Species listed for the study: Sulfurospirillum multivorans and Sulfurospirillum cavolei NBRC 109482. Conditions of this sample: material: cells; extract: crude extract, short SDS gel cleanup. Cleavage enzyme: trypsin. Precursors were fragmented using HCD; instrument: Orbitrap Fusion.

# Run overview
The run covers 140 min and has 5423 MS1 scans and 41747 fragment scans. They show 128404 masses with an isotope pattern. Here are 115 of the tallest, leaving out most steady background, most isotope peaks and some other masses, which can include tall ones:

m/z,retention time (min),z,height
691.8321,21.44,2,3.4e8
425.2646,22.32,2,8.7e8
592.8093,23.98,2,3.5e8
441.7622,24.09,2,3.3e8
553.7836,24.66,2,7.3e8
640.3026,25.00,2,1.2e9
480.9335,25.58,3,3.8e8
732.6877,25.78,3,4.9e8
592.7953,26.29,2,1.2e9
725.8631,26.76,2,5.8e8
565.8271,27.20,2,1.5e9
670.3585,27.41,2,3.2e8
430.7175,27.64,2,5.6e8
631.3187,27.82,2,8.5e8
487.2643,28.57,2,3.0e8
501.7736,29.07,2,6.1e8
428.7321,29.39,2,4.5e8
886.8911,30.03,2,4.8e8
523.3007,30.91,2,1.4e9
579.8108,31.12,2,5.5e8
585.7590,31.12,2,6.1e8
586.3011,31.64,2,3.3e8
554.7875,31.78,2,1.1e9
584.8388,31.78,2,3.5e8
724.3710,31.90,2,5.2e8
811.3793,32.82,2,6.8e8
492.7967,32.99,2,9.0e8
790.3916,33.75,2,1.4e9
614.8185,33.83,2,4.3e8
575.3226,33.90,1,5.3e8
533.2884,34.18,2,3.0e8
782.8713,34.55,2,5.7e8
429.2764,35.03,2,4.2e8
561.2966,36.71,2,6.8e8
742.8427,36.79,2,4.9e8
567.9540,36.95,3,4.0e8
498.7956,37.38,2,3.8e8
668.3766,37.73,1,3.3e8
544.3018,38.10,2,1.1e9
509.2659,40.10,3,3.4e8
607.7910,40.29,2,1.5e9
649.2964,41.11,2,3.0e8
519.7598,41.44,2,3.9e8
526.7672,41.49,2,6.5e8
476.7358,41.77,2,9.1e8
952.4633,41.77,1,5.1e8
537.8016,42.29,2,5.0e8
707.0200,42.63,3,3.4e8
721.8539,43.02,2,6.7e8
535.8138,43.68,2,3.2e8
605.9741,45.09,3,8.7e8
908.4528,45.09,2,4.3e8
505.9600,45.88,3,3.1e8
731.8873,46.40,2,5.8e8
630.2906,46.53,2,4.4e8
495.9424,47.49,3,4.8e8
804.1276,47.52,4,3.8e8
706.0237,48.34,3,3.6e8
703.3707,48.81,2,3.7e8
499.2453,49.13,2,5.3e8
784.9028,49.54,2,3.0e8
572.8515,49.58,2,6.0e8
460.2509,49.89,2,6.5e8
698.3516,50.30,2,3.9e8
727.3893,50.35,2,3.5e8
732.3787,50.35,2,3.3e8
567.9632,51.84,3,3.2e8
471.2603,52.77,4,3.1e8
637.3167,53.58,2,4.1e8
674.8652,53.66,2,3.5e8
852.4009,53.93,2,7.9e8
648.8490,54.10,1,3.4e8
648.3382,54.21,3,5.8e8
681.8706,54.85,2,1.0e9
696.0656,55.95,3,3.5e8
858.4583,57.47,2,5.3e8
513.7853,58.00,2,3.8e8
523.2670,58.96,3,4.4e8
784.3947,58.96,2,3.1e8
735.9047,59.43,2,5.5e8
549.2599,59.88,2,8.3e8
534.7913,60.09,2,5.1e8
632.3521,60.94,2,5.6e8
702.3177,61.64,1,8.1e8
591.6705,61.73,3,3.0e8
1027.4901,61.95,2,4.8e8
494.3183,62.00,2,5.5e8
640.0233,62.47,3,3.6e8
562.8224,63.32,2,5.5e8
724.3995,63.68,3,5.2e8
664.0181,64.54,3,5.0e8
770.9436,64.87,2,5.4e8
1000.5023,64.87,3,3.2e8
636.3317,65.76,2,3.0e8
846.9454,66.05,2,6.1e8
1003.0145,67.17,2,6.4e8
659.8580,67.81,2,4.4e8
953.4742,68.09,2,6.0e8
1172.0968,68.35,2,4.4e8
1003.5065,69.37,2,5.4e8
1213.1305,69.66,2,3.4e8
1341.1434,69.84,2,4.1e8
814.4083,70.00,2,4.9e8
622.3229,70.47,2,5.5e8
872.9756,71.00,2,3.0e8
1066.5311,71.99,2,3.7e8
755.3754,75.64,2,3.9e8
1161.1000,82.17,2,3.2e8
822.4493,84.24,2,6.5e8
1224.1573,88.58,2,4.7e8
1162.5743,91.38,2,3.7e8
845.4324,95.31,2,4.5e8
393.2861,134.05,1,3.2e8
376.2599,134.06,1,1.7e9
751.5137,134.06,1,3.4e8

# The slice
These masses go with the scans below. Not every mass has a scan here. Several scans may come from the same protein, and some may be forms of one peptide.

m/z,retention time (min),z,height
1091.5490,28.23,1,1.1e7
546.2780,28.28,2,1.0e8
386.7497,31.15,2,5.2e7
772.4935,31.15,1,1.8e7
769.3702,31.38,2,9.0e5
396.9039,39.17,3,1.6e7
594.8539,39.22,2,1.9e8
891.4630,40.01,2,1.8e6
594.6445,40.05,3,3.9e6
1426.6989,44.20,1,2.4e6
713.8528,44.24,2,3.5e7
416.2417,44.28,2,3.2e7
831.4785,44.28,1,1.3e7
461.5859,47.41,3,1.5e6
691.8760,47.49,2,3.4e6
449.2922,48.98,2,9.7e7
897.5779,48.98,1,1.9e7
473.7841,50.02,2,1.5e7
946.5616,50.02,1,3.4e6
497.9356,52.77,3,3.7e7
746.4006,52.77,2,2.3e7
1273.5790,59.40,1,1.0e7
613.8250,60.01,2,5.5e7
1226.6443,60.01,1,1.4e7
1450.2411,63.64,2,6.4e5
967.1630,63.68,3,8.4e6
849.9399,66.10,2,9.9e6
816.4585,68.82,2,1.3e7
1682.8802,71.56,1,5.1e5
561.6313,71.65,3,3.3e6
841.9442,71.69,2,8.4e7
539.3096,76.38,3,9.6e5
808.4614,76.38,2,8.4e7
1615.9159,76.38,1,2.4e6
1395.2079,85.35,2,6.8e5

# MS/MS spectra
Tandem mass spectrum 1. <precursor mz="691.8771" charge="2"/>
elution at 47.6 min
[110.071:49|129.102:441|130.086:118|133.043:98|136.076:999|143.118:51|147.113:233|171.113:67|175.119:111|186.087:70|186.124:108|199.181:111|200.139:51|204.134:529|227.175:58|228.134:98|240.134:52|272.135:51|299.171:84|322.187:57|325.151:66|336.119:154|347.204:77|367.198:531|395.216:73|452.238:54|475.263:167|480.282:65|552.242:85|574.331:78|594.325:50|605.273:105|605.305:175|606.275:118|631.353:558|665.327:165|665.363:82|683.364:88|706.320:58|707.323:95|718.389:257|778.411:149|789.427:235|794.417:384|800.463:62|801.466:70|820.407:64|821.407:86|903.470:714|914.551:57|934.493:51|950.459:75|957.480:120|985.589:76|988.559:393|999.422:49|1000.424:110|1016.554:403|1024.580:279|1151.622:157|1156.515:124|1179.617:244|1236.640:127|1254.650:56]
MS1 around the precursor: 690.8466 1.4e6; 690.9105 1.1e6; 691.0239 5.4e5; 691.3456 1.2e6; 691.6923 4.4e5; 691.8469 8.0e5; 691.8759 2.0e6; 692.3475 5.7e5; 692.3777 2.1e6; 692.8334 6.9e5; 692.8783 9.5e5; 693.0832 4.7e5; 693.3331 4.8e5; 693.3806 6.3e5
Plausible peptides: {"RDGYLIANIYGK": "near certain, 99%"}
Ions assigned: 129.102 = y1-H2O, 130.086 = y1-NH3, 136.076 = immonium Y, 147.113 = y1, 186.087 = internal-AN, 186.124 = y2-H2O, 199.181 = internal-LI-CO, 200.139 = internal-NI-CO, 204.134 = y2, 227.175 = internal-LI, 228.134 = internal-NI, 272.135 = b2, 299.171 = internal-IAN, 336.119 = internal-DGY, 367.198 = y3, 395.216 = b7++, 452.238 = b8++, 480.282 = y4, 594.325 = y5, 605.305 = b5, 665.363 = y6, 683.364 = parent-NH3++, 718.389 = b6, 789.427 = b7, 903.470 = b8, 988.559 = a9, 1016.554 = b9, 1151.622 = a10, 1179.617 = b10, 1236.640 = b11

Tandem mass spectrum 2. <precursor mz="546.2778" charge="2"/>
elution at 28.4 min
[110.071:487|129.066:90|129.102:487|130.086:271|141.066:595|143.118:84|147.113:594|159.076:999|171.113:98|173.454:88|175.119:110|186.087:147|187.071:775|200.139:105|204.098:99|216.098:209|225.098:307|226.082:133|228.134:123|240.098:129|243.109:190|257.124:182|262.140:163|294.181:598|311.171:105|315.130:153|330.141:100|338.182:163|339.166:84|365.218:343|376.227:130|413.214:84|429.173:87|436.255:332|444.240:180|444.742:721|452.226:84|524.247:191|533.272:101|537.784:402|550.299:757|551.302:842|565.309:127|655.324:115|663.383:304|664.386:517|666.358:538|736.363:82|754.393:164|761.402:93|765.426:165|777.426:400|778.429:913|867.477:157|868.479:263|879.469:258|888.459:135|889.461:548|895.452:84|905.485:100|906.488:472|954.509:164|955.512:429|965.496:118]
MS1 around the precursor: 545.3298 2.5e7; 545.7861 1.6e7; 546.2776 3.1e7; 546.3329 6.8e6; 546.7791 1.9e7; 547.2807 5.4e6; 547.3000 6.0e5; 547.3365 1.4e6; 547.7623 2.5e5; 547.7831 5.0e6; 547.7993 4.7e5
Plausible peptides: {"GEQNINAAFK": "near certain, 99%"}
Ions assigned: 129.102 = y1-H2O, 130.086 = y1-NH3, 147.113 = y1, 159.076 = a2, 187.071 = b2, 257.124 = internal-NAA, 294.181 = y2, 315.130 = b3, 365.218 = y3, 413.214 = internal-NINA, 429.173 = b4, 436.255 = y4, 524.247 = b5-H2O, 533.272 = y5-NH3, 550.299 = y5, 663.383 = y6, 777.426 = y7, 888.459 = y8-NH3, 905.485 = y8

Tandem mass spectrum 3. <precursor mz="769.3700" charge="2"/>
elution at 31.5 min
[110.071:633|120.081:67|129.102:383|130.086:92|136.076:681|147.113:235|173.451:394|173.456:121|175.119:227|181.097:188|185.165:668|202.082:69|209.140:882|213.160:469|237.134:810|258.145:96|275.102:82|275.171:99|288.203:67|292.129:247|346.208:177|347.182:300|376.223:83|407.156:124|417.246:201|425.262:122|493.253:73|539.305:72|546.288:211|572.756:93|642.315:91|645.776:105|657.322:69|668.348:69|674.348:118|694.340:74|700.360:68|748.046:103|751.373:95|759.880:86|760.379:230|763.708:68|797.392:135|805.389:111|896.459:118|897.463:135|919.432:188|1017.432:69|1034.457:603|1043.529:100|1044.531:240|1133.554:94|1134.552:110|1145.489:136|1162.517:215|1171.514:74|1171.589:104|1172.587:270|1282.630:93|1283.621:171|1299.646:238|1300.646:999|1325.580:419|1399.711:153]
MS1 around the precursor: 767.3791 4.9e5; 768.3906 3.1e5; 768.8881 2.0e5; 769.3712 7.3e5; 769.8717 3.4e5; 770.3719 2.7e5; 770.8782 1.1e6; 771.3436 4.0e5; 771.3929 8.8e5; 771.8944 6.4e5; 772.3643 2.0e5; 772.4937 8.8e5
Plausible peptides: {"VIYQDNMQEAAQK": "near certain, 99%"}
Ions assigned: 129.102 = y1-H2O, 130.086 = y1-NH3, 136.076 = immonium Y, 147.113 = y1, 185.165 = a2, 213.160 = b2, 258.145 = y2-NH3, 275.171 = y2, 346.208 = y3, 376.223 = b3, 407.156 = internal-YQD, 417.246 = y4, 546.288 = y5, 572.756 = y10-H2O++, 657.322 = y6-NH3, 674.348 = y6, 805.389 = y7, 919.432 = y8, 1017.432 = y9-NH3, 1034.457 = y9, 1145.489 = y10-NH3, 1162.517 = y10, 1325.580 = y11
Probably co-isolated: HVQQFVEENHLR, charge 2, m/z 768.39; its peaks: 175.119 = y1, 237.134 = b2, 288.203 = y2, 425.262 = y3, 493.253 = b4, 539.305 = y4, 668.348 = y5, 797.392 = y6, 896.459 = y7, 1043.529 = y8, 1171.589 = y9, 1299.646 = y10

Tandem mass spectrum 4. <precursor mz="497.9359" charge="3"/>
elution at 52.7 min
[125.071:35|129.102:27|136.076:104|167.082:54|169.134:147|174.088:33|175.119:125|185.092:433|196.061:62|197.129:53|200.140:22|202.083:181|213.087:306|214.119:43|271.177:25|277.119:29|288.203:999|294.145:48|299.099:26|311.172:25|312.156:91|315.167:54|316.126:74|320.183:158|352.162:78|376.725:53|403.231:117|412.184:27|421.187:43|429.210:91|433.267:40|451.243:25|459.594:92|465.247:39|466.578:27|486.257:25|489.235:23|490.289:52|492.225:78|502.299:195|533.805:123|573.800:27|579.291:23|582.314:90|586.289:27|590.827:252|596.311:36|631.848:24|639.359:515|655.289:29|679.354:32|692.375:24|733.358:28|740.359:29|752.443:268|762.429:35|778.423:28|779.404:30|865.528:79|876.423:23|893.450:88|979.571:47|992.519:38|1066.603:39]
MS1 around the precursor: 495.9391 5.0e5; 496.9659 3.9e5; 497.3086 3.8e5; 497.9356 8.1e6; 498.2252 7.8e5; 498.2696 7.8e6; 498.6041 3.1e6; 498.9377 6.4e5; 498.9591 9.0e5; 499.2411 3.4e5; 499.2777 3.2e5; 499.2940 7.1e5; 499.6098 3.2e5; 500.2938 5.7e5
Plausible peptides: {"DPVNSNLLHVDLR": "near certain, 99%"}
Ions assigned: 169.134 = internal-PV-CO, 174.088 = internal-NS-CO, 175.119 = y1, 185.092 = a2, 197.129 = internal-PV, 202.083 = internal-NS, 213.087 = b2, 214.119 = internal-VN, 271.177 = y2-NH3, 288.203 = y2, 294.145 = b3-H2O, 311.172 = internal-PVN, 312.156 = b3, 315.167 = internal-SNL, 316.126 = internal-NSN, 320.183 = y5++, 352.162 = internal-HVD, 376.725 = y6++, 403.231 = y3, 429.210 = internal-NSNL, 433.267 = y7++, 459.594 = y12+++, 465.247 = internal-LHVD, 490.289 = y8++, 502.299 = y4, 533.805 = y9++, 582.314 = y10-NH3++, 590.827 = y10++, 631.848 = y11-NH3++, 639.359 = y5, 740.359 = b7, 752.443 = y6, 865.528 = y7, 979.571 = y8, 1066.603 = y9

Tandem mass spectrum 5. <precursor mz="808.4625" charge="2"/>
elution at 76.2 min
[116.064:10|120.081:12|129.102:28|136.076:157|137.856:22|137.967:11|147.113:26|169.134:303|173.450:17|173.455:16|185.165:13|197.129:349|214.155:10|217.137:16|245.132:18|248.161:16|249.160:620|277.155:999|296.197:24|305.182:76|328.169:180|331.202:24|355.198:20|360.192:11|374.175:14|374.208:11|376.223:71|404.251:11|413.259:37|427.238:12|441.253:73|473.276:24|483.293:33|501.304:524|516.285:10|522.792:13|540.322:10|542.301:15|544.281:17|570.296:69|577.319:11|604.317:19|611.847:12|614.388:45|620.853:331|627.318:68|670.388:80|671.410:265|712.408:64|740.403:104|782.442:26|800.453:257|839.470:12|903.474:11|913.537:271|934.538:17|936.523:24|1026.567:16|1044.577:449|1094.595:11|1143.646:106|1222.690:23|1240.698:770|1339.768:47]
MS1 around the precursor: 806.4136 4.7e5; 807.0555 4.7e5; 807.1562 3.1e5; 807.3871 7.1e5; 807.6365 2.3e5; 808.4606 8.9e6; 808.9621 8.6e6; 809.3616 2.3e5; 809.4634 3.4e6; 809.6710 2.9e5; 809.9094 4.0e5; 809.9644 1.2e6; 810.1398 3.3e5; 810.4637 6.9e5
Plausible peptides: {"YLVPVMLEGLPVGTK": "near certain, 99%"}
Ions assigned: 129.102 = y1-H2O, 136.076 = immonium Y, 147.113 = y1, 169.134 = internal-VP-CO, 197.129 = internal-VP, 217.137 = internal-ML-CO, 245.132 = internal-ML, 248.161 = y2, 249.160 = a2, 277.155 = b2, 296.197 = internal-VPV, 305.182 = y3, 328.169 = internal-PVM, 355.198 = internal-PVGT, 374.175 = internal-MLE, 376.223 = b3, 404.251 = y4, 427.238 = internal-VPVM, 441.253 = internal-PVML, 473.276 = b4, 483.293 = y5-H2O, 501.304 = y5, 522.792 = y10++, 570.296 = internal-PVMLE, 611.847 = y12-H2O++, 614.388 = y6, 620.853 = y12++, 627.318 = internal-PVMLEG, 670.388 = y13++, 671.410 = y7, 782.442 = y8-H2O, 800.453 = y8, 913.537 = y9, 1026.567 = y10-H2O, 1044.577 = y10, 1143.646 = y11, 1222.690 = y12-H2O, 1240.698 = y12, 1339.768 = y13

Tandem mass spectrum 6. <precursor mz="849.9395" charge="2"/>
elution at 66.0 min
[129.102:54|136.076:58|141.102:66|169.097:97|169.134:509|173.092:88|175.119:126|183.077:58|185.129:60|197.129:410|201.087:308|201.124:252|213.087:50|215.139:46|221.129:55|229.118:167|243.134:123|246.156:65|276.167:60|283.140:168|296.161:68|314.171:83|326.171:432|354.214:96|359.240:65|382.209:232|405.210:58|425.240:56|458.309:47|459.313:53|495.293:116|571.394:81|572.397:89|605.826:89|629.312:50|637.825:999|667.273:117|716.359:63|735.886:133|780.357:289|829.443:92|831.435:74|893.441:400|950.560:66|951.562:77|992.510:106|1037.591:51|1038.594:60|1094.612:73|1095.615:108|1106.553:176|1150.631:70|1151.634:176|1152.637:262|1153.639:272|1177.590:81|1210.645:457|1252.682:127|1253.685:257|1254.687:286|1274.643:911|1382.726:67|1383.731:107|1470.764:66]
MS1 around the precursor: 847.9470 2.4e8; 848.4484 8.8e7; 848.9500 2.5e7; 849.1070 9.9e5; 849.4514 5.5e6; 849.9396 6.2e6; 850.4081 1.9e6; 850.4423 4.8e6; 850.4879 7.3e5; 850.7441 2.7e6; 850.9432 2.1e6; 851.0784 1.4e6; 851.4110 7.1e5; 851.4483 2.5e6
Plausible peptides: {"DIPVPANVIIM[Oxidation]DETR": "near certain, 99%"}
Ions assigned: 141.102 = internal-PA-CO, 169.097 = internal-PA, 169.134 = internal-PV-CO, 175.119 = y1, 197.129 = internal-PV, 201.124 = a2, 229.118 = b2, 276.167 = y2, 283.140 = internal-PAN, 326.171 = b3, 382.209 = internal-VPAN, 405.210 = y3, 425.240 = b4, 495.293 = internal-PANVI, 605.826 = y11-CH4SO++, 629.312 = y11-NH3++, 637.825 = y11++, 667.273 = y5, 716.359 = y6-CH4SO, 735.886 = y13++, 780.357 = y6, 829.443 = y7-CH4SO, 893.441 = y7, 992.510 = y8, 1106.553 = y9, 1177.590 = y10, 1210.645 = y11-CH4SO, 1274.643 = y11, 1470.764 = y13

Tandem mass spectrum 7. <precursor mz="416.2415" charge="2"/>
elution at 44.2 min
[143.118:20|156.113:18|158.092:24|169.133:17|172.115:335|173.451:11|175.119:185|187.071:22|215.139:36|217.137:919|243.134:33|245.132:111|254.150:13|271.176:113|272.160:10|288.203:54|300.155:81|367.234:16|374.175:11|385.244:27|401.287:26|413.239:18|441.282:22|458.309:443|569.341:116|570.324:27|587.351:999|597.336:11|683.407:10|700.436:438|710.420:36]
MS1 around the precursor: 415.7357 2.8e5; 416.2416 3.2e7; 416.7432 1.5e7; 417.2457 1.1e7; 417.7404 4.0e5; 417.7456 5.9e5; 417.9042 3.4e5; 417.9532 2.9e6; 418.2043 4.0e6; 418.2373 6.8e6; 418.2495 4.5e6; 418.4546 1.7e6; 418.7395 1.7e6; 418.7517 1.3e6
Plausible peptides: {"MLEGIIR": "near certain, 99%"}
Ions assigned: 158.092 = y1-NH3, 175.119 = y1, 187.071 = internal-EG, 215.139 = internal-LE-CO, 217.137 = a2, 243.134 = internal-LE, 245.132 = b2, 271.176 = y2-NH3, 288.203 = y2, 300.155 = internal-LEG, 374.175 = b3, 401.287 = y3, 413.239 = internal-LEGI, 441.282 = y4-NH3, 458.309 = y4, 569.341 = y5-H2O, 570.324 = y5-NH3, 587.351 = y5, 683.407 = y6-NH3, 700.436 = y6

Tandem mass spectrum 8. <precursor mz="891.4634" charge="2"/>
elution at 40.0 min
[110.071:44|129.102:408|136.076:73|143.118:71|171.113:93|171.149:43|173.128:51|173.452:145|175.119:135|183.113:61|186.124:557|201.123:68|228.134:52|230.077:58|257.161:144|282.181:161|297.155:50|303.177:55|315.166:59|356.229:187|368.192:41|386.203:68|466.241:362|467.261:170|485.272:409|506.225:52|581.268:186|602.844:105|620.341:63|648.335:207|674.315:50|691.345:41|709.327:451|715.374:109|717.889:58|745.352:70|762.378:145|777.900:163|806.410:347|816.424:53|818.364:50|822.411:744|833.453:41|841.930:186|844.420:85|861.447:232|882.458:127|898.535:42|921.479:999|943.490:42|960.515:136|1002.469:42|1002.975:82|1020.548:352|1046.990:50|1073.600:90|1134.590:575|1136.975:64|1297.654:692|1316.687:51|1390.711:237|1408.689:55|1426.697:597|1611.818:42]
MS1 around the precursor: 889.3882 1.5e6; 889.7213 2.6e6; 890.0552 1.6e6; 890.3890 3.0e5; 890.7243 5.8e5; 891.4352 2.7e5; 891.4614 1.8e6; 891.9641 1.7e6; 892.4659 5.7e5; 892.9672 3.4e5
Plausible peptides: {"VAGKEYNVVIQDYQR": "near certain, 99%"}
Ions assigned: 136.076 = immonium Y, 143.118 = a2, 171.113 = b2, 175.119 = y1, 186.124 = internal-GK, 228.134 = b3, 257.161 = internal-AGK, 297.155 = internal-GKE-H2O, 303.177 = y2, 315.166 = internal-GKE, 356.229 = b4, 386.203 = internal-AGKE, 466.241 = y3, 467.261 = b5-H2O, 485.272 = b5, 506.225 = internal-EYNV, 581.268 = y4, 620.341 = a6, 648.335 = b6, 709.327 = y5, 745.352 = b7-NH3, 762.378 = b7, 777.900 = y12++, 806.410 = y13++, 822.411 = y6, 833.453 = a8, 841.930 = y14++, 844.420 = b8-NH3, 861.447 = b8, 882.458 = parent-H2O++, 921.479 = y7, 943.490 = b9-NH3, 960.515 = b9, 1020.548 = y8, 1073.600 = b10, 1134.590 = y9, 1297.654 = y10, 1316.687 = b12, 1408.689 = y11-H2O, 1426.697 = y11, 1611.818 = y13

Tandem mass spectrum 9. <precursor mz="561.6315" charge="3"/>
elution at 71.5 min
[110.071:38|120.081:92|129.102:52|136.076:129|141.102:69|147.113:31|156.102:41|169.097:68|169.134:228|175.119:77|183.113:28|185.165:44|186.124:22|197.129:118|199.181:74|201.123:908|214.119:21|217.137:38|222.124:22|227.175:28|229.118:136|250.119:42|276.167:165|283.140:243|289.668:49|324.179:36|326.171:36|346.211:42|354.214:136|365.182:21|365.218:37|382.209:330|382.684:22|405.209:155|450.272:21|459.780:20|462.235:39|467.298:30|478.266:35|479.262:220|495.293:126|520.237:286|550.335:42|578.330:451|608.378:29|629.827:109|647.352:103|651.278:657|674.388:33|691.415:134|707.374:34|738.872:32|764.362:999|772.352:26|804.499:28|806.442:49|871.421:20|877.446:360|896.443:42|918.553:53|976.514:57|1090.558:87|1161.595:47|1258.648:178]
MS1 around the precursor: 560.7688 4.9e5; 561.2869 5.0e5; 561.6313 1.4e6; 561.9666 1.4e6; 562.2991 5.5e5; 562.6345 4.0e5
Against scan 6, the neutral mass is about 15.99 Da lighter. The peaks in common include that scan's b2, b3, y1, y2 and y3. Shifted by that mass: that scan's y5 to 651.278, y6 to 764.362, y7 to 877.446, y8 to 976.514, y9 to 1090.558.
Plausible peptides: {"DIPVPANVIIMDETR": "near certain, 99%"}
Ions assigned: 141.102 = internal-PA-CO, 169.097 = internal-PA, 169.134 = internal-PV-CO, 175.119 = y1, 186.124 = internal-NV-CO, 197.129 = internal-PV, 199.181 = internal-II-CO, 201.123 = a2, 214.119 = internal-NV, 227.175 = internal-II, 229.118 = b2, 276.167 = y2, 283.140 = internal-PAN, 326.171 = b3, 365.218 = internal-PVPA, 382.209 = internal-VPAN, 382.684 = y6++, 405.209 = y3, 479.262 = internal-PVPAN, 495.293 = internal-PANVI, 520.237 = y4, 578.330 = internal-PVPANV, 608.378 = internal-PANVII, 629.827 = y11++, 651.278 = y5, 707.374 = b7, 764.362 = y6, 806.442 = b8, 877.446 = y7, 976.514 = y8, 1090.558 = y9, 1161.595 = y10, 1258.648 = y11

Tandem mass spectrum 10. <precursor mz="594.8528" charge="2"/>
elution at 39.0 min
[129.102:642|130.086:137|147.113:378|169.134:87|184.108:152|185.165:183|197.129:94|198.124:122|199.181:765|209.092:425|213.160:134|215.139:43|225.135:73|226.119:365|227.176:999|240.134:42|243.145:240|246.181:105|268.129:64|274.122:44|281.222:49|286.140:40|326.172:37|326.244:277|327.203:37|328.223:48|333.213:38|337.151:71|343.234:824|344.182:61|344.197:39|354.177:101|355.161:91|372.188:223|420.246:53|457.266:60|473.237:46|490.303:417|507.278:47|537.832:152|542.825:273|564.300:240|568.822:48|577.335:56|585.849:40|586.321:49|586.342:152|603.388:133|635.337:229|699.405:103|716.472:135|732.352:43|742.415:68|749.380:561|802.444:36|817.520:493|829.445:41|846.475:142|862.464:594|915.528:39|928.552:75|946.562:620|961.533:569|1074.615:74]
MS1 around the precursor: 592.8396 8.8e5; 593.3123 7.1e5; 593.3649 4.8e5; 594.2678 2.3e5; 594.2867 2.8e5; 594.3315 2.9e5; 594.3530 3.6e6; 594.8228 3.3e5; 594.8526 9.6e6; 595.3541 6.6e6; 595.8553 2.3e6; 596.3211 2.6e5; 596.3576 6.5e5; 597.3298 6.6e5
Plausible peptides: {"NKETLIFPVK": "near certain, 99%"}
Ions assigned: 129.102 = y1-H2O, 130.086 = y1-NH3, 147.113 = y1, 169.134 = internal-PV-CO, 197.129 = internal-PV, 215.139 = internal-TL, 225.135 = b2-H2O, 226.119 = b2-NH3, 243.145 = b2, 246.181 = y2, 326.172 = internal-ETL-H2O, 328.223 = internal-TLI, 343.234 = y3, 344.182 = internal-ETL, 344.197 = a3, 354.177 = b3-H2O, 355.161 = b3-NH3, 372.188 = b3, 457.266 = internal-ETLI, 473.237 = b4, 490.303 = y4, 537.832 = y9++, 585.849 = parent-H2O++, 586.321 = b5, 586.342 = parent-NH3++, 603.388 = y5, 699.405 = b6, 716.472 = y6, 817.520 = y7, 829.445 = b7-NH3, 846.475 = b7, 928.552 = y8-H2O, 946.562 = y8
Probably co-isolated: ILVLNAGSSSVK, charge 2, m/z 594.35; its peaks: 227.176 = b2, 326.244 = b3, 333.213 = y3, 420.246 = y4, 507.278 = y5, 564.300 = y6, 635.337 = y7, 749.380 = y8, 862.464 = y9, 961.533 = y10, 1074.615 = y11

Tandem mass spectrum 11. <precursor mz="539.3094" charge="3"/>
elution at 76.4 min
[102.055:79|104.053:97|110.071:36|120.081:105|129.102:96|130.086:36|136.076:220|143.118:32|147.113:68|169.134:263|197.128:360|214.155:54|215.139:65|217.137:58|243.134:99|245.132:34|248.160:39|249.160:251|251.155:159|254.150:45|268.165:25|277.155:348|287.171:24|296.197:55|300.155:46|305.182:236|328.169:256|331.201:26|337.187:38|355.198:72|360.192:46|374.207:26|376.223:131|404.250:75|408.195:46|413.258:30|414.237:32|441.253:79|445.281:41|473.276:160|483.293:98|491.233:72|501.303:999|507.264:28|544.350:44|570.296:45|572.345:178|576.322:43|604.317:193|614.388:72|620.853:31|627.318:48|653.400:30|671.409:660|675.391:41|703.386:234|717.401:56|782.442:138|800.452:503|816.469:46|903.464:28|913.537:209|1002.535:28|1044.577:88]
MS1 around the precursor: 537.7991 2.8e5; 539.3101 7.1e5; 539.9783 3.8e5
The same neutral mass as scan 5, at another charge and at about the same time. The peaks in common include that scan's y4, y5, y6, y7, y8, y9, y10 and y12++.
Plausible peptides: {"YLVPVMLEGLPVGTK": "near certain, 99%"}
Ions assigned: 102.055 = immonium E, 104.053 = immonium M, 129.102 = y1-H2O, 130.086 = y1-NH3, 136.076 = immonium Y, 147.113 = y1, 169.134 = internal-VP-CO, 197.128 = internal-VP, 215.139 = internal-LE-CO, 217.137 = internal-ML-CO, 243.134 = internal-LE, 245.132 = internal-ML, 248.160 = y2, 249.160 = a2, 251.155 = y5++, 254.150 = internal-PVG, 268.165 = internal-GLP, 277.155 = b2, 287.171 = y3-H2O, 296.197 = internal-VPV, 300.155 = internal-LEG, 305.182 = y3, 328.169 = internal-PVM, 355.198 = internal-PVGT, 376.223 = b3, 404.250 = y4, 414.237 = y12+++, 441.253 = internal-PVML, 445.281 = a4, 473.276 = b4, 483.293 = y5-H2O, 501.303 = y5, 544.350 = a5, 570.296 = internal-PVMLE, 572.345 = b5, 614.388 = y6, 620.853 = y12++, 627.318 = internal-PVMLEG, 653.400 = y7-H2O, 671.409 = y7, 675.391 = a6, 703.386 = b6, 782.442 = y8-H2O, 800.452 = y8, 816.469 = b7, 913.537 = y9, 1002.535 = b9, 1044.577 = y10

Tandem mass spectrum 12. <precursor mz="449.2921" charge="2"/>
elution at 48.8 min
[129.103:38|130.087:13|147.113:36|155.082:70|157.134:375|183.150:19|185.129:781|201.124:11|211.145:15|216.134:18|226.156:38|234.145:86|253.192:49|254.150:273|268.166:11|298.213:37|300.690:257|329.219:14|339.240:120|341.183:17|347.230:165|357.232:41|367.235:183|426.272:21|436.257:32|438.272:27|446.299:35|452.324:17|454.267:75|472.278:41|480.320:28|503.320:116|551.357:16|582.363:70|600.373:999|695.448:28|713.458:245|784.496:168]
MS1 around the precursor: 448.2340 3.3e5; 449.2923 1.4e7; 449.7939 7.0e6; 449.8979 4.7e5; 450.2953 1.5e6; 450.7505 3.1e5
Plausible peptides: {"IALPGVLSK": "near certain, 99%"}
Ions assigned: 129.103 = y1-H2O, 130.087 = y1-NH3, 147.113 = y1, 155.082 = internal-PG, 157.134 = a2, 183.150 = internal-LP-CO, 185.129 = b2, 201.124 = internal-LS, 211.145 = internal-LP, 216.134 = y2-H2O, 234.145 = y2, 254.150 = internal-PGV, 268.166 = internal-LPG, 298.213 = b3, 300.690 = y6++, 329.219 = y3-H2O, 347.230 = y3, 357.232 = y7++, 367.235 = internal-LPGV, 446.299 = y4, 454.267 = internal-PGVLS, 503.320 = y5, 551.357 = b6, 582.363 = y6-H2O, 600.373 = y6, 695.448 = y7-H2O, 713.458 = y7, 784.496 = y8

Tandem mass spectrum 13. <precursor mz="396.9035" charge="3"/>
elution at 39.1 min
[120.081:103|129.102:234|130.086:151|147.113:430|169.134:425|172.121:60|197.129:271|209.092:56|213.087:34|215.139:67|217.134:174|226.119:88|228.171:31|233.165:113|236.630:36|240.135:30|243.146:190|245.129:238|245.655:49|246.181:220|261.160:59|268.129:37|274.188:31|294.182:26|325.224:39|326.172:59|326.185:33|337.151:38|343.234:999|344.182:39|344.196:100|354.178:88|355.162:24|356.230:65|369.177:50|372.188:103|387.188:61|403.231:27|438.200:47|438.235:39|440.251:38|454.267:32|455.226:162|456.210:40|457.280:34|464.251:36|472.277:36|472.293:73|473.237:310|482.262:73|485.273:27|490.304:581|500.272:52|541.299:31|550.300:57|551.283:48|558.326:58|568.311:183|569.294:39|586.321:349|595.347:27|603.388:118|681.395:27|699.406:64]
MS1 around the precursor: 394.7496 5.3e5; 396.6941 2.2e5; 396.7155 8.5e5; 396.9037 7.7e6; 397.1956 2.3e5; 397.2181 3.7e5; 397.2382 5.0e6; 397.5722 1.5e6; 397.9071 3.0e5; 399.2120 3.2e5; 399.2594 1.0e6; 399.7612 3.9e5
The same neutral mass as scan 10, at another charge and at about the same time. The peaks in common include scan 10's b4, b5, b6, y1, y2, y3, y4 and y5.
Plausible peptides: {"NKETLIFPVK": "near certain, 99%"}
Ions assigned: 120.081 = immonium F, 129.102 = y1-H2O, 130.086 = y1-NH3, 147.113 = y1, 169.134 = internal-PV-CO, 172.121 = y3++, 197.129 = internal-PV, 215.139 = internal-TL, 217.134 = internal-FP-CO, 226.119 = b2-NH3, 228.171 = y2-H2O, 233.165 = internal-IF-CO, 243.146 = b2, 245.129 = internal-FP, 245.655 = y4++, 246.181 = y2, 261.160 = internal-IF, 325.224 = y3-H2O, 326.172 = internal-ETL-H2O, 343.234 = y3, 344.182 = internal-ETL, 344.196 = a3, 354.178 = b3-H2O, 355.162 = b3-NH3, 372.188 = b3, 455.226 = b4-H2O, 456.210 = b4-NH3, 457.280 = internal-IFPV, 472.277 = internal-KETL, 472.293 = y4-H2O, 473.237 = b4, 490.304 = y4, 558.326 = a5, 568.311 = b5-H2O, 569.294 = b5-NH3, 586.321 = b5, 603.388 = y5, 681.395 = b6-H2O, 699.406 = b6

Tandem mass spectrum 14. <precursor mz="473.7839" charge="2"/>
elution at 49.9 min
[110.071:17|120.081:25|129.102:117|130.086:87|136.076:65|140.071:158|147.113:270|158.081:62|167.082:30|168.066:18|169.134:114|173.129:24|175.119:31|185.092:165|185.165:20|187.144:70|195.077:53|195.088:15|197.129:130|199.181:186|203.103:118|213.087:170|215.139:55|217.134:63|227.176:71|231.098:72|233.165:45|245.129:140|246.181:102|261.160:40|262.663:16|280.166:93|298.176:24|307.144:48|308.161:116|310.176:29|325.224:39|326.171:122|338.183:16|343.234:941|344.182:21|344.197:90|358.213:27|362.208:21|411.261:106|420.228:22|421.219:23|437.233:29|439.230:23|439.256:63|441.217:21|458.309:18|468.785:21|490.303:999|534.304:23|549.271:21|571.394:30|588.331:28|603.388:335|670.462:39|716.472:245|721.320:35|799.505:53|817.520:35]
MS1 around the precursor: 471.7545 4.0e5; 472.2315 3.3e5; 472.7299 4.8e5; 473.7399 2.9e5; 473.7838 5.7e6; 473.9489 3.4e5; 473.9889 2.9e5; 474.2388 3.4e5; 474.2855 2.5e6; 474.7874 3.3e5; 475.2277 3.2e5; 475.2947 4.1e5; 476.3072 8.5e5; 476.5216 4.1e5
Against scan 13, the neutral mass is about 242.14 Da lighter. The peaks in common include scan 13's y1, y2, y3, y4 and y5. Moved by the same mass: scan 13's b4 to 231.098 (b2 here), b5 to 344.182 (b3 here).
Plausible peptides: {"ETLIFPVK": "near certain, 99%"}
Ions assigned: 120.081 = immonium F, 129.102 = y1-H2O, 130.086 = y1-NH3, 147.113 = y1, 169.134 = internal-PV-CO, 187.144 = internal-TL-CO, 197.129 = internal-PV, 199.181 = internal-LI-CO, 203.103 = a2, 213.087 = b2-H2O, 215.139 = internal-TL, 217.134 = internal-FP-CO, 227.176 = internal-LI, 231.098 = b2, 233.165 = internal-IF-CO, 245.129 = internal-FP, 246.181 = y2, 261.160 = internal-IF, 325.224 = y3-H2O, 326.171 = b3-H2O, 343.234 = y3, 344.182 = b3, 344.197 = internal-FPV, 358.213 = internal-IFP, 439.256 = b4-H2O, 490.303 = y4, 603.388 = y5, 716.472 = y6, 799.505 = y7-H2O, 817.520 = y7

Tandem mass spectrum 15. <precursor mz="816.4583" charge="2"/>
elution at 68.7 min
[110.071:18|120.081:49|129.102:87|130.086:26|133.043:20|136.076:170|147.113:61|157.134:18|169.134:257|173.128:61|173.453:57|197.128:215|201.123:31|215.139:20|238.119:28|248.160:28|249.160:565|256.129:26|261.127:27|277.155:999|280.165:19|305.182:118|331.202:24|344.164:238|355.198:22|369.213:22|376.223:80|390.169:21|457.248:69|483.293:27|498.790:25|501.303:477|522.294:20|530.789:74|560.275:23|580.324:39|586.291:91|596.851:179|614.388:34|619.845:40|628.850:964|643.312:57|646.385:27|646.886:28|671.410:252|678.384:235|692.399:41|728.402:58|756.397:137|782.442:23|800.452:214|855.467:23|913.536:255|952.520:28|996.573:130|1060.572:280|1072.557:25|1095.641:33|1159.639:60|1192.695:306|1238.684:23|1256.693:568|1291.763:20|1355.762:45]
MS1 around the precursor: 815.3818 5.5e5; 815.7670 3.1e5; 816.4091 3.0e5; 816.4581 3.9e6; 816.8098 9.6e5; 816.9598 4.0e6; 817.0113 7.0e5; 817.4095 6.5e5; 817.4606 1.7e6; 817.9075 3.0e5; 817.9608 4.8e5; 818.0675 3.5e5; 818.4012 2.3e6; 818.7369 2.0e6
Relative to scan 5, this peptide measures about 15.99 Da heavier. Recurring here: scan 5's y1, y2, y3, y5, y6, y7, y8 and y9. Moved by the same mass, divided by the ion's charge: scan 5's y10 to 1060.572, y10++ to 530.789, y11 to 1159.639, y12 to 1256.693, y12++ to 628.850.
Plausible peptides: {"YLVPVM[Oxidation]LEGLPVGTK": "near certain, 99%"}
Ions assigned: 129.102 = y1-H2O, 130.086 = y1-NH3, 136.076 = immonium Y, 147.113 = y1, 169.134 = internal-VP-CO, 197.128 = internal-VP, 248.160 = y2, 249.160 = a2, 261.127 = internal-M[Oxidation]L, 277.155 = b2, 305.182 = y3, 344.164 = internal-PVM[Oxidation], 355.198 = internal-PVGT, 376.223 = b3, 390.169 = internal-M[Oxidation]LE, 457.248 = internal-PVM[Oxidation]L, 483.293 = y5-H2O, 498.790 = y10-CH4SO++, 501.303 = y5, 530.789 = y10++, 580.324 = y11++, 586.291 = internal-PVM[Oxidation]LE, 596.851 = y12-CH4SO++, 614.388 = y6, 619.845 = y12-H2O++, 628.850 = y12++, 643.312 = internal-PVM[Oxidation]LEG, 646.385 = y13-CH4SO++, 646.886 = y13-CH4SO++ M+1, 671.410 = y7, 678.384 = y13++, 782.442 = y8-H2O, 800.452 = y8, 913.536 = y9, 996.573 = y10-CH4SO, 1060.572 = y10, 1095.641 = y11-CH4SO, 1159.639 = y11, 1192.695 = y12-CH4SO, 1238.684 = y12-H2O, 1256.693 = y12, 1291.763 = y13-CH4SO, 1355.762 = y13

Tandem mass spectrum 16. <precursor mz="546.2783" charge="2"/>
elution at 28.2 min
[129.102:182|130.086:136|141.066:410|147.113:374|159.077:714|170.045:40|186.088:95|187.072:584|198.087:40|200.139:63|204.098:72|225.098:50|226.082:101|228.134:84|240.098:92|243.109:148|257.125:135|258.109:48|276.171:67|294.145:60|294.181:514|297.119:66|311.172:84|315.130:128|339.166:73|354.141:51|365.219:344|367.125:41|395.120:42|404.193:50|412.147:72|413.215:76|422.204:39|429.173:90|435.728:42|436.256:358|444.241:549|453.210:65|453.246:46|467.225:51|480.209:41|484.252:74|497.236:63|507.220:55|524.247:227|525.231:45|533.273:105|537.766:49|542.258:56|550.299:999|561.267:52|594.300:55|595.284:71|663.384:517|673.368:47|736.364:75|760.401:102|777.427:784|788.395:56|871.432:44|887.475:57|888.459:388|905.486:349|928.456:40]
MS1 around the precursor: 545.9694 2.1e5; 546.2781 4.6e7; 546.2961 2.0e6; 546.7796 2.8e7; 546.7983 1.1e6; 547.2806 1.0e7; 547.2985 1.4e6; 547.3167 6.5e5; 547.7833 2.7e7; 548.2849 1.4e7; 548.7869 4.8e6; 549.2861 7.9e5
The same precursor as scan 2 and at about the same time. Recurring here: scan 2's y1, y2, y3, y4, y5, y6, y7 and y8.
Plausible peptides: {"GEQNINAAFK": "near certain, 99%"}
Ions assigned: 129.102 = y1-H2O, 130.086 = y1-NH3, 147.113 = y1, 159.077 = a2, 186.088 = internal-NA, 187.072 = b2, 200.139 = internal-NI-CO, 228.134 = internal-NI, 240.098 = internal-EQ-H2O, 243.109 = internal-QN, 257.125 = internal-NAA, 258.109 = internal-EQ, 276.171 = y2-H2O, 294.181 = y2, 297.119 = b3-H2O, 315.130 = b3, 365.219 = y3, 404.193 = internal-NAAF, 412.147 = b4-NH3, 413.215 = internal-NINA, 429.173 = b4, 436.256 = y4, 453.246 = y8++, 524.247 = b5-H2O, 525.231 = b5-NH3, 533.273 = y5-NH3, 537.766 = parent-NH3++, 542.258 = b5, 550.299 = y5, 663.384 = y6, 760.401 = y7-NH3, 777.427 = y7, 888.459 = y8-NH3, 905.486 = y8

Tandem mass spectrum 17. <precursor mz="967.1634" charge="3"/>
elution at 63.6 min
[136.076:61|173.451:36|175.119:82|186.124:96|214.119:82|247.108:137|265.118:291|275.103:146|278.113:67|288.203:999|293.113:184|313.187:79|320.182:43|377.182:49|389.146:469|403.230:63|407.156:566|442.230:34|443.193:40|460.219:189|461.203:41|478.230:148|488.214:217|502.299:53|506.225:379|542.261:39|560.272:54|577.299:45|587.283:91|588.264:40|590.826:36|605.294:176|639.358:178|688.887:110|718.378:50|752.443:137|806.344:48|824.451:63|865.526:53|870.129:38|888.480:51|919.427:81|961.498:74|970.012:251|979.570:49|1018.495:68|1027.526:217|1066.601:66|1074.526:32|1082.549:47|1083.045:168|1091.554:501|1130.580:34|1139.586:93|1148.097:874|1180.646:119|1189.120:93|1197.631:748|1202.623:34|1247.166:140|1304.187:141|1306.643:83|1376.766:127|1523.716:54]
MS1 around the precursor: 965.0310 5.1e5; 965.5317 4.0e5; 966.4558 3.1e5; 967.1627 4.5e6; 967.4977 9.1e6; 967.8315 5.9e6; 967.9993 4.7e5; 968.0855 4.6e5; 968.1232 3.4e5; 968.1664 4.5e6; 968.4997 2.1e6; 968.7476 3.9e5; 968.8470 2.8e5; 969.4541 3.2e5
Relative to scan 4, the neutral mass is about 1407.68 Da heavier. The peaks in common include scan 4's y4, y5, y5++, y6, y7, y8, y9 and y10++.
Plausible peptides: {"EYNVVIQDYQRDPVNSNLLHVDLR": "near certain, 99%"}
Ions assigned: 136.076 = immonium Y, 175.119 = y1, 186.124 = internal-NV-CO, 214.119 = internal-NV, 265.118 = a2, 275.103 = b2-H2O, 278.113 = internal-YN, 288.203 = y2, 293.113 = b2, 313.187 = internal-NVV, 320.182 = y5++, 377.182 = internal-YNV, 389.146 = b3-H2O, 403.230 = y3, 407.156 = b3, 478.230 = a4, 488.214 = b4-H2O, 502.299 = y4, 506.225 = b4, 577.299 = a5, 587.283 = b5-H2O, 588.264 = b5-NH3, 590.826 = y10++, 605.294 = b5, 639.358 = y5, 688.887 = y12++, 718.378 = b6, 752.443 = y6, 824.451 = y14++, 865.526 = y7, 888.480 = y15++, 970.012 = y16++, 979.570 = y8, 1027.526 = y17++, 1066.601 = y9, 1074.526 = b18++, 1082.549 = y18-H2O++, 1083.045 = y18-NH3++, 1091.554 = y18++, 1139.586 = y19-NH3++, 1148.097 = y19++, 1180.646 = y10, 1189.120 = y20-NH3++, 1197.631 = y20++, 1247.166 = y21++, 1304.187 = y22++, 1306.643 = b22++, 1376.766 = y12, 1523.716 = b12

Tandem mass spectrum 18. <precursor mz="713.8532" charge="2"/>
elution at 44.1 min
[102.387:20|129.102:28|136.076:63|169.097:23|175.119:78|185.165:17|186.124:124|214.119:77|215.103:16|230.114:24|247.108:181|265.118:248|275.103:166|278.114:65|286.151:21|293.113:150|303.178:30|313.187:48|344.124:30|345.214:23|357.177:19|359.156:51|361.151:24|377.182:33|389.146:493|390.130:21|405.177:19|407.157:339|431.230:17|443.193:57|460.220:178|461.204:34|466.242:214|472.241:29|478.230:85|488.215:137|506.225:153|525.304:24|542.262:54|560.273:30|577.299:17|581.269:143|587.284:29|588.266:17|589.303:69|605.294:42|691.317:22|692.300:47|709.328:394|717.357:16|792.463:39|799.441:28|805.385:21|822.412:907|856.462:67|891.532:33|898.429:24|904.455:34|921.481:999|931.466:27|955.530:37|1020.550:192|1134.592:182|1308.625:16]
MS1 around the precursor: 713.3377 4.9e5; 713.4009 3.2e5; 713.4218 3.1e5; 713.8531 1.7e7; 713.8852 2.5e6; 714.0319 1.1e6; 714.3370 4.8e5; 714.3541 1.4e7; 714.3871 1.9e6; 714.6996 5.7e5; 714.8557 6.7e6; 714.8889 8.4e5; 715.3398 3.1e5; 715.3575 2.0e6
Against scan 8, this peptide measures about 355.22 Da lighter. The peaks in common include that scan's y2, y3, y4, y5, y6, y7, y8 and y9. Moved by the same mass: that scan's b6 to 293.113 (b2 here), b7 to 407.157 (b3 here), b8 to 506.225 (b4 here), b9 to 605.294 (b5 here).
Plausible peptides: {"EYNVVIQDYQR": "near certain, 99%"}
Ions assigned: 136.076 = immonium Y, 175.119 = y1, 186.124 = internal-NV-CO, 214.119 = internal-NV, 265.118 = a2, 275.103 = b2-H2O, 278.114 = internal-YN, 286.151 = y2-NH3, 293.113 = b2, 303.178 = y2, 313.187 = internal-NVV, 357.177 = internal-IQD, 377.182 = internal-YNV, 389.146 = b3-H2O, 390.130 = b3-NH3, 407.157 = b3, 466.242 = y3, 478.230 = a4, 488.215 = b4-H2O, 506.225 = b4, 577.299 = a5, 581.269 = y4, 587.284 = b5-H2O, 588.266 = b5-NH3, 605.294 = b5, 691.317 = y5-H2O, 692.300 = y5-NH3, 709.328 = y5, 805.385 = y6-NH3, 822.412 = y6, 904.455 = y7-NH3, 921.481 = y7, 1020.550 = y8, 1134.592 = y9
Probably co-isolated: TGAEIVGPIPM[Oxidation]PTK, charge 2, m/z 713.88; its peaks: 230.114 = b3, 345.214 = y3, 359.156 = b4, 472.241 = b5, 589.303 = y5, 799.441 = y7, 856.462 = y8, 955.530 = y9

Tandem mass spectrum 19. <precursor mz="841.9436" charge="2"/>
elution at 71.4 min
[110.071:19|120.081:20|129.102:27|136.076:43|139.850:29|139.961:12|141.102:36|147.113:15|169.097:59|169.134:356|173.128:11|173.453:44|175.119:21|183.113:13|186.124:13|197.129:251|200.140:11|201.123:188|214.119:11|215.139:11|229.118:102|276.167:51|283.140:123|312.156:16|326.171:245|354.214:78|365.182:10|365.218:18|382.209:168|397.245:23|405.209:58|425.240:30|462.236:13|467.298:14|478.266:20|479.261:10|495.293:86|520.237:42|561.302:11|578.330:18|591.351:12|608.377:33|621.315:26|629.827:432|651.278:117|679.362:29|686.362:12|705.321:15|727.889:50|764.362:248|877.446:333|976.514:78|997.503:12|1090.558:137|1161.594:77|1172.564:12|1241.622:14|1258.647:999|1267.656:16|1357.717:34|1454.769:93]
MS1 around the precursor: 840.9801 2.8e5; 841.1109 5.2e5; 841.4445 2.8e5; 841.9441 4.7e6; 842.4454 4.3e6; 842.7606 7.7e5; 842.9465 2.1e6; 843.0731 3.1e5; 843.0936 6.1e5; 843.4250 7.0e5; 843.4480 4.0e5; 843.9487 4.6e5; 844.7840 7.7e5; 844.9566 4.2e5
Same neutral mass as scan 9, in a different charge state and at about the same time. The peaks in common include scan 9's y5, y6, y7, y8, y9, y10, y11 and y11++.
Plausible peptides: {"DIPVPANVIIMDETR": "near certain, 99%"}
Ions assigned: 141.102 = internal-PA-CO, 169.097 = internal-PA, 169.134 = internal-PV-CO, 175.119 = y1, 186.124 = internal-NV-CO, 197.129 = internal-PV, 201.123 = a2, 214.119 = internal-NV, 229.118 = b2, 276.167 = y2, 283.140 = internal-PAN, 326.171 = b3, 365.218 = internal-PVPA, 382.209 = internal-VPAN, 397.245 = a4, 405.209 = y3, 425.240 = b4, 479.261 = internal-PVPAN, 495.293 = internal-PANVI, 520.237 = y4, 578.330 = internal-PVPANV, 608.377 = internal-PANVII, 621.315 = y11-NH3++, 629.827 = y11++, 651.278 = y5, 679.362 = y12++, 727.889 = y13++, 764.362 = y6, 877.446 = y7, 976.514 = y8, 1090.558 = y9, 1161.594 = y10, 1241.622 = y11-NH3, 1258.647 = y11, 1357.717 = y12, 1454.769 = y13

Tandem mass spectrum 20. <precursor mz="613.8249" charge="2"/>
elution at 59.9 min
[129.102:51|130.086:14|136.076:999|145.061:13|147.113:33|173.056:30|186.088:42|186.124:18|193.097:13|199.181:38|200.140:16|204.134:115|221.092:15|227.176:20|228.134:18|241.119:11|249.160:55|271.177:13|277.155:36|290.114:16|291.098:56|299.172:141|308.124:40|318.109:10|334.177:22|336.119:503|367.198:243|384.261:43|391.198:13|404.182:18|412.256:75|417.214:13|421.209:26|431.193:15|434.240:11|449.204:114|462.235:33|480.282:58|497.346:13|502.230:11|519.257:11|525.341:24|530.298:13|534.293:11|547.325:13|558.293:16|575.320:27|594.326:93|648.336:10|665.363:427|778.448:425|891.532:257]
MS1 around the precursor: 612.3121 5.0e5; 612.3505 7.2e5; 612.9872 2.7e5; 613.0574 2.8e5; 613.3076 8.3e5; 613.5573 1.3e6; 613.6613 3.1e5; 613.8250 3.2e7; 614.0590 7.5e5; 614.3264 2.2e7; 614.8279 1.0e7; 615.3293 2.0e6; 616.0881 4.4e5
Relative to scan 1, the neutral mass is about 156.10 Da lighter. Recurring here: that scan's y1, y2, y3, y4, y5 and y6. Moved by the same mass: that scan's b5 to 449.204 (b4 here).
Plausible peptides: {"DGYLIANIYGK": "near certain, 99%"}
Ions assigned: 129.102 = y1-H2O, 130.086 = y1-NH3, 136.076 = immonium Y, 145.061 = a2, 147.113 = y1, 173.056 = b2, 186.088 = internal-AN, 186.124 = y2-H2O, 193.097 = internal-GY-CO, 199.181 = internal-LI-CO, 200.140 = internal-NI-CO, 204.134 = y2, 221.092 = internal-GY, 227.176 = internal-LI, 228.134 = internal-NI, 249.160 = internal-YL-CO, 277.155 = internal-YL, 299.172 = internal-IAN, 308.124 = a3, 318.109 = b3-H2O, 334.177 = internal-GYL, 336.119 = b3, 367.198 = y3, 391.198 = internal-NIY, 412.256 = internal-LIAN, 421.209 = a4, 431.193 = b4-H2O, 449.204 = b4, 462.235 = internal-ANIY, 480.282 = y4, 594.326 = y5, 648.336 = y6-NH3, 665.363 = y6, 778.448 = y7, 891.532 = y8

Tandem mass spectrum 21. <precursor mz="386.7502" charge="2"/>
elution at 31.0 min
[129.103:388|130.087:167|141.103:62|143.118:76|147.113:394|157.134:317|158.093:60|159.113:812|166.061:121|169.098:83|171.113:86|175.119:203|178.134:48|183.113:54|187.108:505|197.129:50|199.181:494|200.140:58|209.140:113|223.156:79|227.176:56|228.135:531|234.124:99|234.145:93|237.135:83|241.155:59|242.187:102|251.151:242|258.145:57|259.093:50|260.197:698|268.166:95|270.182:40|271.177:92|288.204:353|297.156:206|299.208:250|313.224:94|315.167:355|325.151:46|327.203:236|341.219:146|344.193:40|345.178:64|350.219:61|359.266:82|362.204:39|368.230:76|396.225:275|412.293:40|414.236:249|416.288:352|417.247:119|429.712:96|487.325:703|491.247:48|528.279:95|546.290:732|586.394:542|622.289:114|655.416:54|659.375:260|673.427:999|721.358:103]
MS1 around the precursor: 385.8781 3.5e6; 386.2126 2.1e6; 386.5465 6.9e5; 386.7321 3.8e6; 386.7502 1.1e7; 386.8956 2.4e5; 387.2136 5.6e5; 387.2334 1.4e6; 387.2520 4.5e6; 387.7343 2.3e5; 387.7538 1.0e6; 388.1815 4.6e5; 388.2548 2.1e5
Plausible peptides: {"VSVAGVIK": "near certain, 99%"}
Ions assigned: 129.103 = y1-H2O, 130.087 = y1-NH3, 143.118 = internal-VA-CO, 147.113 = y1, 159.113 = a2, 169.098 = b2-H2O, 171.113 = internal-VA, 187.108 = b2, 228.135 = internal-VAG, 242.187 = y2-H2O, 258.145 = internal-SVA, 260.197 = y2, 268.166 = b3-H2O, 270.182 = internal-GVI, 315.167 = internal-SVAG, 327.203 = internal-VAGV, 341.219 = internal-AGVI, 359.266 = y3, 396.225 = b5-H2O, 414.236 = b5, 416.288 = y4, 487.325 = y5, 586.394 = y6, 655.416 = y7-H2O, 673.427 = y7

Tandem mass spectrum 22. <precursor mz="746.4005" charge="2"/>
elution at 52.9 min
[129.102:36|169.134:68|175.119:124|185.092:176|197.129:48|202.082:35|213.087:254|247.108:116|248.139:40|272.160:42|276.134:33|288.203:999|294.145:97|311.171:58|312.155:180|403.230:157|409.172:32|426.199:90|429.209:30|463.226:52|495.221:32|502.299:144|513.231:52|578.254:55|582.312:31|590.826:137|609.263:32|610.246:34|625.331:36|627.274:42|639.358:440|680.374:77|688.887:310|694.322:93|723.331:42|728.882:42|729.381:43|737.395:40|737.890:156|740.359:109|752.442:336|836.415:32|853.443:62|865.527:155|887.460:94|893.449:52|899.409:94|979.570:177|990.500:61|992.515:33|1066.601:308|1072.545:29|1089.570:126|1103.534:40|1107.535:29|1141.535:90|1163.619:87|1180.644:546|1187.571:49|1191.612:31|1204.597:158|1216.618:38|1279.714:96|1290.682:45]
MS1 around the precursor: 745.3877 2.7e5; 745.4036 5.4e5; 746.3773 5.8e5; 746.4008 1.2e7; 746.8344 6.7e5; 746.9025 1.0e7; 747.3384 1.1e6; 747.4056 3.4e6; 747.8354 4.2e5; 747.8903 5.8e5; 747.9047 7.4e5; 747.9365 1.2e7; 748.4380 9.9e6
The same neutral mass as scan 4, in a different charge state and at about the same time. The peaks in common include scan 4's y3, y4, y5, y6, y7, y8, y9 and y10++.
Plausible peptides: {"DPVNSNLLHVDLR": "near certain, 99%"}
Ions assigned: 169.134 = internal-PV-CO, 175.119 = y1, 185.092 = a2, 197.129 = internal-PV, 202.082 = internal-NS, 213.087 = b2, 288.203 = y2, 294.145 = b3-H2O, 311.171 = internal-PVN, 312.155 = b3, 403.230 = y3, 409.172 = b4-NH3, 426.199 = b4, 429.209 = internal-NSNL, 495.221 = b5-H2O, 502.299 = y4, 513.231 = b5, 582.312 = y10-NH3++, 590.826 = y10++, 609.263 = b6-H2O, 610.246 = b6-NH3, 625.331 = internal-PVNSNL, 627.274 = b6, 639.358 = y5, 680.374 = y12-NH3++, 688.887 = y12++, 723.331 = b7-NH3, 737.395 = parent-H2O++, 737.890 = parent-NH3++, 740.359 = b7, 752.442 = y6, 836.415 = b8-NH3, 853.443 = b8, 865.527 = y7, 979.570 = y8, 990.500 = b9, 1066.601 = y9, 1072.545 = b10-NH3, 1089.570 = b10, 1163.619 = y10-NH3, 1180.644 = y10, 1187.571 = b11-NH3, 1204.597 = b11, 1279.714 = y11

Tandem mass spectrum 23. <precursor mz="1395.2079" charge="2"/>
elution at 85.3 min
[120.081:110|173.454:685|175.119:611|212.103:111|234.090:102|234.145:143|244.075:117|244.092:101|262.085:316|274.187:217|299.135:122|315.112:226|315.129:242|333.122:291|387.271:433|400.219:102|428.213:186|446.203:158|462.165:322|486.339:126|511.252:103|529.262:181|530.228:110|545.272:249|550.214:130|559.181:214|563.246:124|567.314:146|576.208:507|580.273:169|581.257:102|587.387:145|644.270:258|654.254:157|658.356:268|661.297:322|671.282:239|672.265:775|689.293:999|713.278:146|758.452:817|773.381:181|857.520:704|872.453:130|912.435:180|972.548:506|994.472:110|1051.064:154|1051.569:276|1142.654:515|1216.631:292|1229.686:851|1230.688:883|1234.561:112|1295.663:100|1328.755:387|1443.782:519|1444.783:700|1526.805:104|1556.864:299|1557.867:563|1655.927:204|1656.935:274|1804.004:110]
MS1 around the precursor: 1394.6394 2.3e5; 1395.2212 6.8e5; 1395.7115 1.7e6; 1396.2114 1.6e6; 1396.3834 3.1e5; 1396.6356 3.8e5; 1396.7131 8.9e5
Plausible peptides: {"C[Carbamidomethyl]TAENLPNSFVIDVSGLDVGNTVLVR": "near certain, 99%"}
Ions assigned: 120.081 = immonium F, 175.119 = y1, 212.103 = internal-PN, 234.090 = a2, 244.075 = b2-H2O, 244.092 = internal-EN, 262.085 = b2, 274.187 = y2, 299.135 = internal-PNS, 315.112 = b3-H2O, 315.129 = internal-AEN, 333.122 = b3, 387.271 = y3, 428.213 = internal-AENL, 446.203 = internal-PNSF, 462.165 = b4, 486.339 = y4, 545.272 = internal-PNSFV, 559.181 = b5-NH3, 576.208 = b5, 587.387 = y5, 658.356 = internal-PNSFVI, 661.297 = a6, 671.282 = b6-H2O, 672.265 = b6-NH3, 689.293 = b6, 758.452 = y7, 857.520 = y8, 972.548 = y9, 1051.064 = y20++, 1051.569 = y20++ M+1, 1142.654 = y11, 1229.686 = y12, 1230.688 = y12 M+1, 1328.755 = y13, 1443.782 = y14, 1444.783 = y14 M+1, 1556.864 = y15, 1655.927 = y16, 1656.935 = y16 M+1

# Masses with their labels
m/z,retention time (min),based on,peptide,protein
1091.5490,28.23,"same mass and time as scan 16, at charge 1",GEQNINAAFK,rplY
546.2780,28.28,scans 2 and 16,GEQNINAAFK,rplY
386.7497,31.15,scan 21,VSVAGVIK,rplY
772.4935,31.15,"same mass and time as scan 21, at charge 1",VSVAGVIK,rplY
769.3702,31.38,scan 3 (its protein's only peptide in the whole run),VIYQDNMQEAAQK,Phosphate transporter (A0AA86AN60) (rests on one peptide)
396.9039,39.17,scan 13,NKETLIFPVK,rplY
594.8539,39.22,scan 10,NKETLIFPVK,rplY
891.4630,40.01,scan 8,VAGKEYNVVIQDYQR,rplY
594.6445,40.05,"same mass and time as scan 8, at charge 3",VAGKEYNVVIQDYQR,rplY
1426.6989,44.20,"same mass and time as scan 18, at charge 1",EYNVVIQDYQR,rplY
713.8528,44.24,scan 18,EYNVVIQDYQR,rplY
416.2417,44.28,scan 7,MLEGIIR,rplY
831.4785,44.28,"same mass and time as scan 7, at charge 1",MLEGIIR,rplY
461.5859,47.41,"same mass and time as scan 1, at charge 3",RDGYLIANIYGK,rplY
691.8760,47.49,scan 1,RDGYLIANIYGK,rplY
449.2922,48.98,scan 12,IALPGVLSK,rplY
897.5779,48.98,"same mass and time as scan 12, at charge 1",IALPGVLSK,rplY
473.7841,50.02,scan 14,ETLIFPVK,rplY
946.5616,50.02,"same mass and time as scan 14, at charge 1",ETLIFPVK,rplY
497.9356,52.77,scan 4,DPVNSNLLHVDLR,rplY
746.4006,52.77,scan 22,DPVNSNLLHVDLR,rplY
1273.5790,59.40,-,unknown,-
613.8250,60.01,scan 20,DGYLIANIYGK,rplY
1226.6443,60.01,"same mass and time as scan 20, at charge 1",DGYLIANIYGK,rplY
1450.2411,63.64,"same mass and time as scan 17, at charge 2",EYNVVIQDYQRDPVNSNLLHVDLR,rplY
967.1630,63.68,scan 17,EYNVVIQDYQRDPVNSNLLHVDLR,rplY
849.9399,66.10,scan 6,DIPVPANVIIM[Oxidation]DETR,rplY
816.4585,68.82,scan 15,YLVPVM[Oxidation]LEGLPVGTK,rplY
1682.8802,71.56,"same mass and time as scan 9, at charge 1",DIPVPANVIIMDETR,rplY
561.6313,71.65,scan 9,DIPVPANVIIMDETR,rplY
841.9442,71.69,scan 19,DIPVPANVIIMDETR,rplY
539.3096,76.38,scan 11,YLVPVMLEGLPVGTK,rplY
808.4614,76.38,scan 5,YLVPVMLEGLPVGTK,rplY
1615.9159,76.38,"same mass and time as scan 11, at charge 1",YLVPVMLEGLPVGTK,rplY
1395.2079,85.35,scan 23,C[Carbamidomethyl]TAENLPNSFVIDVSGLDVGNTVLVR,rplY

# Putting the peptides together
- Scans 1, 2, 4, 5, 6, 7, 8, 9, 10, 11, 12, 13, 14, 15, 16, 17, 18, 19, 20, 21, 22 and 23: 15 peptides of Large ribosomal subunit protein bL25 (rplY, A0AA86AL29). These scans cover residues 1-7, 20-41, 51-112 and 128-176 of its 178 residues.